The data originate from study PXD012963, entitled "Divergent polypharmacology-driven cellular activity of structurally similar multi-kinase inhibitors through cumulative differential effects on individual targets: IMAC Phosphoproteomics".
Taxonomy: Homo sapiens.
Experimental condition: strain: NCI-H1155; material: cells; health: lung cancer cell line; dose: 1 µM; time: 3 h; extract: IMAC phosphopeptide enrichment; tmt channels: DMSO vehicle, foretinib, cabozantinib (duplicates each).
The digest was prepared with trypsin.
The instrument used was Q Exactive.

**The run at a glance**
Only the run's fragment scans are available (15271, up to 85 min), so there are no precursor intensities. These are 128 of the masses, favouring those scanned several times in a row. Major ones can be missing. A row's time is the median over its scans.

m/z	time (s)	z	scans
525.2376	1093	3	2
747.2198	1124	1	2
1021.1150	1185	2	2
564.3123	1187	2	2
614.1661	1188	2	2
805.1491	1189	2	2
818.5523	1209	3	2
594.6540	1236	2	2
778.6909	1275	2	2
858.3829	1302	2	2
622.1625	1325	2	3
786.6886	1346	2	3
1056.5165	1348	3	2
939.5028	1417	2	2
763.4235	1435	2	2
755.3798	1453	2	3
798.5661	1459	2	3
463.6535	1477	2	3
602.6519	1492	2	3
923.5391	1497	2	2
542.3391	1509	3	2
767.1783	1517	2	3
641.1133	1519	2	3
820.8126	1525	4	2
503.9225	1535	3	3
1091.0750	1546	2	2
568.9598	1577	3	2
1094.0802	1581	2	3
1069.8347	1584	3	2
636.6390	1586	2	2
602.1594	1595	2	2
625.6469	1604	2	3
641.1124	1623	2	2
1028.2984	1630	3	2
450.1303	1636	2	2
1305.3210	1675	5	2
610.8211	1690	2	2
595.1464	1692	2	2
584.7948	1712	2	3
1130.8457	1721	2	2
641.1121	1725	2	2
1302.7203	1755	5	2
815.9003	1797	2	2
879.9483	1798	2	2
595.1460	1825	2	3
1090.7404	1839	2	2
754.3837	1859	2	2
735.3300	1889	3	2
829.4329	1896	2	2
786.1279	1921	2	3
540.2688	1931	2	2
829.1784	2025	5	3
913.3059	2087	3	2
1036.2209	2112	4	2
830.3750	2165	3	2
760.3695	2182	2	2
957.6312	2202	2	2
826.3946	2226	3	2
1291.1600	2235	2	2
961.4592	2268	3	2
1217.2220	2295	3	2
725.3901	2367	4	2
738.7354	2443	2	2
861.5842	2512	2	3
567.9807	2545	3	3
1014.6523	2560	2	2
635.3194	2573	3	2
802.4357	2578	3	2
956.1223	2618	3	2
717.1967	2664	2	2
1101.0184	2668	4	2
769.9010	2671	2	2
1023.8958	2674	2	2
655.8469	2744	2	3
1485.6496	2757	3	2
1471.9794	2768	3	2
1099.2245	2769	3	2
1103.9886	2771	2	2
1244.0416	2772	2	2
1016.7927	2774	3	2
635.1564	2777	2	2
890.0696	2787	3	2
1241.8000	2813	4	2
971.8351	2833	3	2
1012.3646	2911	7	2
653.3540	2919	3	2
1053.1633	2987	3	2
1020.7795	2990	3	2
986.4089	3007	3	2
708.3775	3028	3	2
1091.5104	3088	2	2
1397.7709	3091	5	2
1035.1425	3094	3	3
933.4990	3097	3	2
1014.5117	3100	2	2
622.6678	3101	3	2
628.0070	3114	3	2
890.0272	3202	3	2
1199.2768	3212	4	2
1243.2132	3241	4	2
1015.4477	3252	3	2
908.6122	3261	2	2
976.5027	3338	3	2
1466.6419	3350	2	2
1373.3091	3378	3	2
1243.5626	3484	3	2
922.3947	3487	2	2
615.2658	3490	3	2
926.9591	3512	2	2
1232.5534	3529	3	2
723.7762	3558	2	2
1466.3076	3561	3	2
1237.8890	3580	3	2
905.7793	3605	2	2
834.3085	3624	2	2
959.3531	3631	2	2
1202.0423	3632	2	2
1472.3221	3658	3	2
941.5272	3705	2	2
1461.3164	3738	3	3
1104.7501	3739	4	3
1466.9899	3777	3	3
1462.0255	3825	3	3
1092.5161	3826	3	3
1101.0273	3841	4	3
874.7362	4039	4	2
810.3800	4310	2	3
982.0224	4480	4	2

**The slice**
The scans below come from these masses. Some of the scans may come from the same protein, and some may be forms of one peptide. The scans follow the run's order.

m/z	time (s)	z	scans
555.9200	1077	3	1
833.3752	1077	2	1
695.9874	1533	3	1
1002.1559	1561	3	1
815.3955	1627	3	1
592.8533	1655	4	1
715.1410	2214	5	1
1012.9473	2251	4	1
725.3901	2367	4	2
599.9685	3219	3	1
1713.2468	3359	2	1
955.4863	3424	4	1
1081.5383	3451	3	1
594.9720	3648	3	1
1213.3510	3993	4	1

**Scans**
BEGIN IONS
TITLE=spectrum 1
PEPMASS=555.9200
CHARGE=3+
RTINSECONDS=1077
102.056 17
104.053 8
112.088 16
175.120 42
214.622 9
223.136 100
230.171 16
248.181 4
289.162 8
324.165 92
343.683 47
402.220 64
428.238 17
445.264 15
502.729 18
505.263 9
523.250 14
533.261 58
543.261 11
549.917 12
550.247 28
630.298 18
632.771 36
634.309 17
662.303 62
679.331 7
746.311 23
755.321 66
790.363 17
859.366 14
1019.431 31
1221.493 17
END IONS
Interpreted peaks: y3 2+ = 223.136 | y5 2+ = 324.165 | b2 = 402.220 | b4 = 662.303 | b3 = 533.261 | y1 = 175.120 | y10 2+ = 632.771 | b7 = 1019.431 | prec-NH3 3+ = 550.247 | y8 2+ = 502.729 | y5-NH3 = 630.298 | imm(E) = 102.056 | b5 = 790.363 | b9 = 1221.493 | a4 = 634.309 | y3-NH3 = 428.238 | imm(R-NH3) = 112.088 | cleaved tag = 230.171 | y3 = 445.264 | y7-NH3 = 859.366 | prec-H2O 3+ = 549.917 | y4-NH3 = 543.261 | a3 = 505.263 | y3-NH3 2+ = 214.622 | imm(M) = 104.053
Putative peptide: [TMT6plex]-GDMEQNDSDNRR, high

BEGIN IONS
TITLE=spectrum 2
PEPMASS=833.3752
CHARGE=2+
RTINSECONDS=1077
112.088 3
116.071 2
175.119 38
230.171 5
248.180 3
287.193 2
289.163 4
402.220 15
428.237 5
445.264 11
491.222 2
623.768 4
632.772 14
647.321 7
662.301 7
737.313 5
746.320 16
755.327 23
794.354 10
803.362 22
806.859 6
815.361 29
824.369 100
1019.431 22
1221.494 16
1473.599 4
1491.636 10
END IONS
The same neutral mass as scan 1, at another charge and at about the same time. The peaks in common include scan 1's b2, b4, b7, b9, y1, y3 and y10 2+.
Interpreted peaks: prec-H2O 2+ = 824.369 | y1 = 175.119 | b7 = 1019.431 | b11 2+ = 746.320 | b9 = 1221.494 | b2 = 402.220 | y10 2+ = 632.772 | y3 = 445.264 | b11 = 1491.636 | b4 = 662.301 | y5 = 647.321 | y3-NH3 = 428.237 | b11-H2O 2+ = 737.313 | cleaved tag = 230.171 | y10-H2O 2+ = 623.768 | imm(R-NH3) = 112.088 | b1 = 287.193
Putative peptide: [TMT6plex]-GDMEQNDSDNRR, high

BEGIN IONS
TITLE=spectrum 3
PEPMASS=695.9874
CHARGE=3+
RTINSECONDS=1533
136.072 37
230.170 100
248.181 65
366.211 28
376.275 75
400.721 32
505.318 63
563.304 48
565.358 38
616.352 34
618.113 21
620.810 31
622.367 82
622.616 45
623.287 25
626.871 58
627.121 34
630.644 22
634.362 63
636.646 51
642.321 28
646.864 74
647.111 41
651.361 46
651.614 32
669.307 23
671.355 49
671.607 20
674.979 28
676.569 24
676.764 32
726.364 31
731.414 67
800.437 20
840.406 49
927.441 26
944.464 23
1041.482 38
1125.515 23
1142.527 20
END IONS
Interpreted peaks: cleaved tag = 230.170 | y1 = 376.275 | y4 = 731.414 | y2 = 505.318 | y3 = 634.362 | b5 = 840.406 | b3 = 563.304 | b7 = 1041.482 | y3-H2O = 616.352 | y5-H3PO4 2+ = 400.721 | b4 = 726.364 | y4 2+ = 366.211 | b6 = 927.441 | y5-H3PO4 = 800.437
Putative peptide: [TMT6plex]-FGEYNSNM[Oxidation]S[Phospho]PEEK[TMT6plex], fairly high

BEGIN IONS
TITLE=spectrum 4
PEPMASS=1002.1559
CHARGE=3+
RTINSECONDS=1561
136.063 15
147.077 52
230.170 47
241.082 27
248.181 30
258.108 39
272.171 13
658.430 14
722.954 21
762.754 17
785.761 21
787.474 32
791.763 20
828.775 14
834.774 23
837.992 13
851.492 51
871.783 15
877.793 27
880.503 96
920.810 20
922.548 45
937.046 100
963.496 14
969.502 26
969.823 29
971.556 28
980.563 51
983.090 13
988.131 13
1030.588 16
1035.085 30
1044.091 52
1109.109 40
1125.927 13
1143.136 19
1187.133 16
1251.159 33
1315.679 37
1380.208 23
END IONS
Interpreted peaks: b10 2+ = 937.046 | b9 2+ = 880.503 | y1 = 147.077 | b11 2+ = 980.563 | cleaved tag = 230.170 | b13 2+ = 1109.109 | y2-H2O = 258.108 | b7 2+ = 787.474 | b11-H2O 2+ = 971.556 | prec-H3PO4 3+ = 969.502 | b6 2+ = 722.954 | b15-H3PO4 2+ = 1187.133 | b5 2+ = 658.430
Putative peptide: [TMT6plex]-K[TMT6plex]LEK[TMT6plex]EEEEGISQESS[Phospho]EEEQ, low; else [TMT6plex]-K[TMT6plex]LEK[TMT6plex]EEEEGISQES[Phospho]SEEEQ, very low

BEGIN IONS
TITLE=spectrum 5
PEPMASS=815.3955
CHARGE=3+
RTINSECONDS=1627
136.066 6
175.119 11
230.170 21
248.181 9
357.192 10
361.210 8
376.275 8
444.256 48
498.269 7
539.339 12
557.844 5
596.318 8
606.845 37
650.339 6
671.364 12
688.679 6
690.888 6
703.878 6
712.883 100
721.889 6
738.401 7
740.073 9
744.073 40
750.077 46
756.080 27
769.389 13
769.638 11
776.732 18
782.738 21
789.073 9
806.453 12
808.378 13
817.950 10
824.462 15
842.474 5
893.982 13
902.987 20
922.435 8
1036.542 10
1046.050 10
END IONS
Interpreted peaks: b8-H3PO4 2+ = 712.883 | y4 = 444.256 | b6 2+ = 606.845 | cleaved tag = 230.170 | prec-H3PO4 3+ = 782.738 | y8-H3PO4 = 824.462 | b7 2+ = 671.364 | y1 = 175.119 | b10-H3PO4 2+ = 817.950 | b1 = 361.210 | y8 = 922.435 | b2 = 498.269
Putative peptide: [TMT6plex]-MHIEK[TMT6plex]DET[Phospho]PLST[Phospho]PTAR, medium; else [TMT6plex]-MHIEK[TMT6plex]DET[Phospho]PLS[Phospho]TPTAR, very low

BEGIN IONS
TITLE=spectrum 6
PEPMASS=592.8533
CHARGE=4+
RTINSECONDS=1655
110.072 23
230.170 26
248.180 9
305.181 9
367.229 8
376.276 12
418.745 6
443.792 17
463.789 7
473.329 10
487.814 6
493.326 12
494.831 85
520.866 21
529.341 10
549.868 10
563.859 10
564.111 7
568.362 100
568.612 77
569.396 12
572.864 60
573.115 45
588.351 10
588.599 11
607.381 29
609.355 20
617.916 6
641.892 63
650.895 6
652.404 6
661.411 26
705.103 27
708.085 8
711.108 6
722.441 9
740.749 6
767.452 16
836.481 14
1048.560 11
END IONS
Interpreted peaks: prec-H3PO4 4+ = 568.362 | y5 2+ = 494.831 | prec-H3PO4 4+ M+1 = 568.612 | b8-H3PO4 2+ = 641.892 | b7 2+ = 607.381 | cleaved tag = 230.170 | b4 2+ = 443.792 | b5 2+ = 493.326 | y1 = 376.276 | prec-NH3 4+ = 588.599 | b6 2+ = 549.868 | y6-H3PO4 2+ = 529.341 | prec-H2O 4+ = 588.351
Putative peptide: [TMT6plex]-GK[TMT6plex]IEVLDS[Phospho]PASK[TMT6plex]K[TMT6plex], high

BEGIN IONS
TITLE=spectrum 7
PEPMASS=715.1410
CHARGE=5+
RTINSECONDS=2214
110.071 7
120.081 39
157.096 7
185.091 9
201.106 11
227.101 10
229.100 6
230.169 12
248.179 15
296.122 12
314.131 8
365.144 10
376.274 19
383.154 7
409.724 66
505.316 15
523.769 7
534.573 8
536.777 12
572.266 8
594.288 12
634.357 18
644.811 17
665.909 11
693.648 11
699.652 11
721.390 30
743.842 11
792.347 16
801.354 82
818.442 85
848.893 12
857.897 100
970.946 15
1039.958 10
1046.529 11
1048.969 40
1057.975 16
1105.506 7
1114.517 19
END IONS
Interpreted peaks: y5 = 818.442 | y5 2+ = 409.724 | imm(F) = 120.081 | y4 = 721.390 | y1 = 376.274 | y3 = 634.357 | y2 = 505.316 | cleaved tag = 230.169 | int(PES-H2O) = 296.122 | b6 2+ = 536.777 | b7 2+ = 594.288 | y7 = 1046.529 | int(PES) = 314.131 | y7 2+ = 523.769
Putative peptide: [TMT6plex]-RRWDNDDM[Oxidation]TDDIPESSLFSPMPSEEK[TMT6plex], fairly high

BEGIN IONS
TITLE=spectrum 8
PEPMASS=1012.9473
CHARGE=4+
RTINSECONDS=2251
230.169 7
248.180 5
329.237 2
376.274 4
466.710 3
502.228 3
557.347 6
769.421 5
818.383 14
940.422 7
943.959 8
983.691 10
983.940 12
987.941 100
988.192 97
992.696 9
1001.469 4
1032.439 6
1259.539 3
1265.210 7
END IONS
Interpreted peaks: prec-H3PO4 4+ = 988.192 | b12 2+ = 818.383 | y11 2+ = 943.959 | b14 2+ = 940.422 | cleaved tag = 230.169 | b16-H3PO4 2+ = 1032.439 | b3 = 557.347 | y4 = 769.421 | y12 2+ = 1001.469 | y1 = 376.274 | b1 = 329.237
Putative peptide: [TMT6plex]-VLDEEGSEREFDEDS[Phospho]DEK[TMT6plex]EEEEDTYEK[TMT6plex] with an M+1 precursor, medium; else [TMT6plex]-VLDEEGSEREFDEDSDEK[TMT6plex]EEEEDTY[Phospho]EK[TMT6plex] with an M+1 precursor, very low

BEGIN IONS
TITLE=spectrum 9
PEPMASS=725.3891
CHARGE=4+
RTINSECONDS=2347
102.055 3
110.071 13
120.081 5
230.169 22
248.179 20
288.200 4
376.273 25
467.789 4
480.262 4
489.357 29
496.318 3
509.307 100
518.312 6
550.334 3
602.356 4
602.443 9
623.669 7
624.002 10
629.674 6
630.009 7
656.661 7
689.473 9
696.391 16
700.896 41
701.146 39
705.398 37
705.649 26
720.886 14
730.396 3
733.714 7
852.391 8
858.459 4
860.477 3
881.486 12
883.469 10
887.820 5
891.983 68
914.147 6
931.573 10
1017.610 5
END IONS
Interpreted peaks: b5-H3PO4 2+ = 509.307 | y13 2+ = 891.983 | y2 = 489.357 | y1 = 376.273 | cleaved tag = 230.169 | prec-NH3 4+ = 720.886 | y13-NH3 2+ = 883.469 | y6 = 931.573 | y3 = 602.443 | y4 = 689.473 | b5-H3PO4 = 1017.610 | b2 = 480.262 | b4 2+ = 467.789 | imm(E) = 102.055
Putative peptide: [TMT6plex]-YSPK[TMT6plex]T[Phospho]PPRWAEDQNSLLK[TMT6plex] with an M+1 precursor, fairly high

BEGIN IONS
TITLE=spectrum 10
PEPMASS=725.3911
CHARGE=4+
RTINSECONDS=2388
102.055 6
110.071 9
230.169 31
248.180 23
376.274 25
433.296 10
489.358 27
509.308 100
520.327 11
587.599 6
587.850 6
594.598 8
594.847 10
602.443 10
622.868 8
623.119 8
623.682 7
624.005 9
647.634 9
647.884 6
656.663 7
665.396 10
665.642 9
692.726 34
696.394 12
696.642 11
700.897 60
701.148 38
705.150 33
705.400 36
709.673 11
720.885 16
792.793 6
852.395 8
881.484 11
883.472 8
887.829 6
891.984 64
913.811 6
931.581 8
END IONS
Interpreted peaks: b5-H3PO4 2+ = 509.308 | y13 2+ = 891.984 | cleaved tag = 230.169 | y2 = 489.358 | y1 = 376.274 | prec-NH3 4+ = 720.885 | y3 = 602.443 | y6 = 931.581 | y13-NH3 2+ = 883.472 | imm(E) = 102.055
Putative peptide: [TMT6plex]-YSPK[TMT6plex]T[Phospho]PPRWAEDQNSLLK[TMT6plex] with an M+1 precursor, low; else [TMT6plex]-YS[Phospho]PK[TMT6plex]TPPRWAEDQNSLLK[TMT6plex] with an M+1 precursor, very low

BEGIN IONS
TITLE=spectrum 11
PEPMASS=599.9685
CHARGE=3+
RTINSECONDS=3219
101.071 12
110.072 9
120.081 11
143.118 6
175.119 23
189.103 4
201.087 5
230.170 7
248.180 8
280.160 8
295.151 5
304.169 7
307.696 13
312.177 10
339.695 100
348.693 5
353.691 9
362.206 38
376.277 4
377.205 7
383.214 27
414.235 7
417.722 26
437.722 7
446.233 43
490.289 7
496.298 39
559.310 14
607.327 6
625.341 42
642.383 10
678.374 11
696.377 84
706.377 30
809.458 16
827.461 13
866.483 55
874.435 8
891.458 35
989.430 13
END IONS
Interpreted peaks: y6 = 696.377 | y8 = 866.483 | y5 = 625.341 | y4 = 496.298 | b6-H3PO4 = 891.458 | b4-H3PO4 = 706.377 | y3 = 383.214 | y1 = 175.119 | y7 = 809.458 | b3-H3PO4 = 559.310 | b6 = 989.430 | imm(Q) = 101.071 | imm(F) = 120.081 | y2 = 312.177 | imm(H) = 110.072 | cleaved tag = 230.170 | y5-H2O 2+ = 304.169 | b1 = 377.205 | b2 = 490.289 | y5-H2O = 607.327 | y6 2+ = 348.693 | int(AE) = 201.087 | y2-NH3 = 295.151
Putative peptide: [TMT6plex]-M[Oxidation]LS[Phospho]FQGLAELAHR, high

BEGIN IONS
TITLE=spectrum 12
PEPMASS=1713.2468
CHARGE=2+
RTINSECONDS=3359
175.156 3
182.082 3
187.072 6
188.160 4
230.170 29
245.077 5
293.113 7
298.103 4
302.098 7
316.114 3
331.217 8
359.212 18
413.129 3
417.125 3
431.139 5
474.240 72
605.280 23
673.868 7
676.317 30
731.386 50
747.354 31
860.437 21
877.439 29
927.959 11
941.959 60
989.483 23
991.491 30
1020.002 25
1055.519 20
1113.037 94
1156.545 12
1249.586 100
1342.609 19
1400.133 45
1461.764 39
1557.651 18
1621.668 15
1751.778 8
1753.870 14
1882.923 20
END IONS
Interpreted peaks: b19 2+ = 1249.586 | b16 2+ = 1113.037 | b2 = 474.240 | b22 2+ = 1400.133 | b9 = 1461.764 | b5 = 747.354 | b13 2+ = 991.491 | b4 = 676.317 | cleaved tag = 230.170 | b14 2+ = 1020.002 | b7 = 989.483 | b3 = 605.280 | b6 = 860.437 | b15 2+ = 1055.519 | b12 = 1882.923 | b21 2+ = 1342.609 | b1 = 359.212 | b11 = 1753.870 | b17 2+ = 1156.545 | a1 = 331.217 | int(DGE) = 302.098 | y2-H2O = 293.113 | int(AD) = 187.072 | int(ED) = 245.077 | int(GEDE) = 431.139 | int(EGE-H2O) = 298.103 | int(DGED) = 417.125 | int(EGE) = 316.114 | y1 = 182.082
Putative peptide: [TMT6plex]-EDMAALEK[TMT6plex]DYEEVGADSADGEDEGEEY with an M+1 precursor, high

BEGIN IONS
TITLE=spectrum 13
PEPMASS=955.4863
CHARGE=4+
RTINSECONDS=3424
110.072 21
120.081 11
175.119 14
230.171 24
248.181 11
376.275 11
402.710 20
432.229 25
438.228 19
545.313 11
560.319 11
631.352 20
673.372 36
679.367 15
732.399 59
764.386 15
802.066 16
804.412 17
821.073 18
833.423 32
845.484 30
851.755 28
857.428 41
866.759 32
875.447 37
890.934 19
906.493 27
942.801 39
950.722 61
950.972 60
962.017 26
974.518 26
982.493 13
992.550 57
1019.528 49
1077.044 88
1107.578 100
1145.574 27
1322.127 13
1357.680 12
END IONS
Interpreted peaks: y10 = 1107.578 | b15 2+ = 1077.044 | prec-NH3 4+ = 950.972 | y7 = 732.399 | y9 = 992.550 | b14 2+ = 1019.528 | b21 3+ = 942.801 | b6 = 875.447 | b4 = 673.372 | b19 3+ = 866.759 | y15 2+ = 833.423 | y8 = 845.484 | b16 2+ = 1145.574 | b13 2+ = 962.017 | b7 = 974.518 | b2 = 432.229 | cleaved tag = 230.171 | imm(H) = 110.072 | y6 = 631.352 | y16 2+ = 890.934 | b18 3+ = 821.073 | b5 = 804.412 | b17 3+ = 802.066 | y12 2+ = 679.367 | y1 = 175.119 | imm(F) = 120.081 | b3 = 545.313 | y5 = 560.319
Putative peptide: [TMT6plex]-SDLQMAVLSFEK[TMT6plex]DDDHNGHIDFITAASNLR with an M+1 precursor, fairly high

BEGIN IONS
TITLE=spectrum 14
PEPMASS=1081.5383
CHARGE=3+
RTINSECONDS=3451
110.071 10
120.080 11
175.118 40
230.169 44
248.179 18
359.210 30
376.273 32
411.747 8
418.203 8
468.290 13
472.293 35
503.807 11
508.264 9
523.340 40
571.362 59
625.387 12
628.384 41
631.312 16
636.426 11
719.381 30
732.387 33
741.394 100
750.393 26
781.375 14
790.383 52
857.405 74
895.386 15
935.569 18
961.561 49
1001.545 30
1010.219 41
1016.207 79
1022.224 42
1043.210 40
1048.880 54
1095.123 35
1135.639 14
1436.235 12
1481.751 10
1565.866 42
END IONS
Interpreted peaks: y11-H3PO4 2+ = 741.394 | y7 = 857.405 | b3 = 571.362 | prec-H3PO4 3+ = 1048.880 | y11 2+ = 790.383 | cleaved tag = 230.169 | b13-H3PO4 = 1565.866 | b4 = 628.384 | y1 = 175.118 | b2 = 472.293 | b1 = 359.210 | b7 = 935.569 | y5 = 631.312 | y11-H2O 2+ = 781.375 | b9 = 1135.639 | imm(F) = 120.080 | y3 = 418.203
Putative peptide: [TMT6plex]-ELVGPPLAETVFT[Phospho]PK[TMT6plex]TS[Phospho]PENVQDR, medium; else [TMT6plex]-ELVGPPLAET[Phospho]VFTPK[TMT6plex]TS[Phospho]PENVQDR, very low; else [TMT6plex]-ELVGPPLAETVFT[Phospho]PK[TMT6plex]T[Phospho]SPENVQDR, very low

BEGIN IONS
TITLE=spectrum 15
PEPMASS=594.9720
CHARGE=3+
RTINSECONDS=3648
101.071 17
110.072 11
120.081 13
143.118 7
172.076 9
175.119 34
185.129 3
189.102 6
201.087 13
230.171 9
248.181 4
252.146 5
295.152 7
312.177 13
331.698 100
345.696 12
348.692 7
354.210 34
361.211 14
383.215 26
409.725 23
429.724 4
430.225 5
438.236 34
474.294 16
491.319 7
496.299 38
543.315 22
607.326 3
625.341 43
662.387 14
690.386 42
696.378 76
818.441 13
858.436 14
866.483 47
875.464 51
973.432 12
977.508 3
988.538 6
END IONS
Interpreted peaks: y6 = 696.378 | b6-H3PO4 = 875.464 | y8 = 866.483 | y5 = 625.341 | b4-H3PO4 = 690.386 | y4 = 496.299 | y1 = 175.119 | y3 = 383.215 | b3-H3PO4 = 543.315 | imm(Q) = 101.071 | b2 = 474.294 | b1 = 361.211 | b5-H3PO4 = 818.441 | int(AE) = 201.087 | y2 = 312.177 | imm(F) = 120.081 | b6 = 973.432 | imm(H) = 110.072 | cleaved tag = 230.171 | y2-NH3 = 295.152 | y6 2+ = 348.692 | int(LA) = 185.129 | y9-NH3 = 977.508 | y5-H2O = 607.326
Putative peptide: [TMT6plex]-MLS[Phospho]FQGLAELAHR with an M+1 precursor, high

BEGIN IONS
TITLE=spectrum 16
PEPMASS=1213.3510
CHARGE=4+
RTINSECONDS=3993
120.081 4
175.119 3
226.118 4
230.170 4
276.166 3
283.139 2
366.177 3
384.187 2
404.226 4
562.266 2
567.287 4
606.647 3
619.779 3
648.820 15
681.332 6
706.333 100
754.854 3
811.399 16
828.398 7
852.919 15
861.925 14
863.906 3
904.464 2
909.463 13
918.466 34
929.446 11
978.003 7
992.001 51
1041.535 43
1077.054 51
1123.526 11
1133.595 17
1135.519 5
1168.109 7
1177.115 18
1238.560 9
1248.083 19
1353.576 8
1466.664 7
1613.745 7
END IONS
Interpreted peaks: b8 2+ = 706.333 | b15 2+ = 1077.054 | b13 2+ = 992.001 | b14 2+ = 1041.535 | b12 2+ = 918.466 | y22 2+ = 1248.083 | b17 2+ = 1177.115 | b16 2+ = 1133.595 | b10 2+ = 811.399 | b11-H2O 2+ = 852.919 | b7 2+ = 648.820 | b11 2+ = 861.925 | b12-H2O 2+ = 909.463 | y9 = 1123.526 | y7 = 929.446 | y10 = 1238.560 | y11 = 1353.576 | y12 = 1466.664 | y6 = 828.398 | b17-H2O 2+ = 1168.109 | y13 = 1613.745 | y5 = 681.332 | y20 2+ = 1135.519 | int(PQ) = 226.118 | y4 = 567.287 | imm(F) = 120.081 | cleaved tag = 230.170 | y10 2+ = 619.779 | b9 2+ = 754.854 | y14 2+ = 863.906 | y2 = 276.166 | y1 = 175.119 | int(PQG) = 283.139 | y9 2+ = 562.266 | int(PQGT) = 384.187
Putative peptide: [TMT6plex]-SSEC[Carbamidomethyl]MK[TMT6plex]DDPITLFVALSPQGTAQGELFLDDGHTFNYQTR with an M+3 precursor, high

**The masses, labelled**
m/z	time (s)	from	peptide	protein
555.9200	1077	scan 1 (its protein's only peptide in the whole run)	[TMT6plex]-GDMEQNDSDNRR	G3BP2 (rests on one peptide)
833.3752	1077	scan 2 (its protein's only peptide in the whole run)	[TMT6plex]-GDMEQNDSDNRR	G3BP2 (rests on one peptide)
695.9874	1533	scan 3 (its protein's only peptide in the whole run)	[TMT6plex]-FGEYNSNM[Oxidation]S[Phospho]PEEK[TMT6plex]	NOP14 (rests on one peptide)
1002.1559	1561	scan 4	[TMT6plex]-K[TMT6plex]LEK[TMT6plex]EEEEGISQESS[Phospho]EEEQ (site uncertain)	HMGA1
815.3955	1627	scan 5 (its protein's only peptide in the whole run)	[TMT6plex]-MHIEK[TMT6plex]DET[Phospho]PLST[Phospho]PTAR (site uncertain)	DACH1 (rests on one peptide)
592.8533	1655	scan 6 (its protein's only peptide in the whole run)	[TMT6plex]-GK[TMT6plex]IEVLDS[Phospho]PASK[TMT6plex]K[TMT6plex]	NOPCHAP1 (rests on one peptide)
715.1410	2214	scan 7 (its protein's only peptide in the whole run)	[TMT6plex]-RRWDNDDM[Oxidation]TDDIPESSLFSPMPSEEK[TMT6plex]	ANLN (rests on one peptide)
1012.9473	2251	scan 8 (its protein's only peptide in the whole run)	[TMT6plex]-VLDEEGSEREFDEDS[Phospho]DEK[TMT6plex]EEEEDTYEK[TMT6plex] with an M+1 precursor (site uncertain)	HTATSF1 (rests on one peptide)
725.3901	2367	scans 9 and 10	[TMT6plex]-YSPK[TMT6plex]T[Phospho]PPRWAEDQNSLLK[TMT6plex] with an M+1 precursor	RANBP2 (or a close relative)
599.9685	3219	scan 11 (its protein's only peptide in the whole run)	[TMT6plex]-M[Oxidation]LS[Phospho]FQGLAELAHR	OGT (rests on one peptide)
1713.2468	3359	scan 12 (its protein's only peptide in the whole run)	[TMT6plex]-EDMAALEK[TMT6plex]DYEEVGADSADGEDEGEEY with an M+1 precursor	TUBA1C (rests on one peptide)
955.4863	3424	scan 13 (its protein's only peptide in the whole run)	[TMT6plex]-SDLQMAVLSFEK[TMT6plex]DDDHNGHIDFITAASNLR with an M+1 precursor	UBA6 (rests on one peptide)
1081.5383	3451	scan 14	[TMT6plex]-ELVGPPLAETVFT[Phospho]PK[TMT6plex]TS[Phospho]PENVQDR (site uncertain)	RANBP2
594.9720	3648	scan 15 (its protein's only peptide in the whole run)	[TMT6plex]-MLS[Phospho]FQGLAELAHR with an M+1 precursor	OGT (rests on one peptide)
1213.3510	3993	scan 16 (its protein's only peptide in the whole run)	[TMT6plex]-SSEC[Carbamidomethyl]MK[TMT6plex]DDPITLFVALSPQGTAQGELFLDDGHTFNYQTR with an M+3 precursor	GANAB (rests on one peptide)

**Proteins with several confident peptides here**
- Scans 9 and 14: 2 peptides of E3 SUMO-protein ligase RanBP2 (RANBP2, P49792). These scans cover residues 795-812 and 1384-1407 of its 3224 residues. 1 of the peptides could also come from a close relative. Scan 10 may belong here too.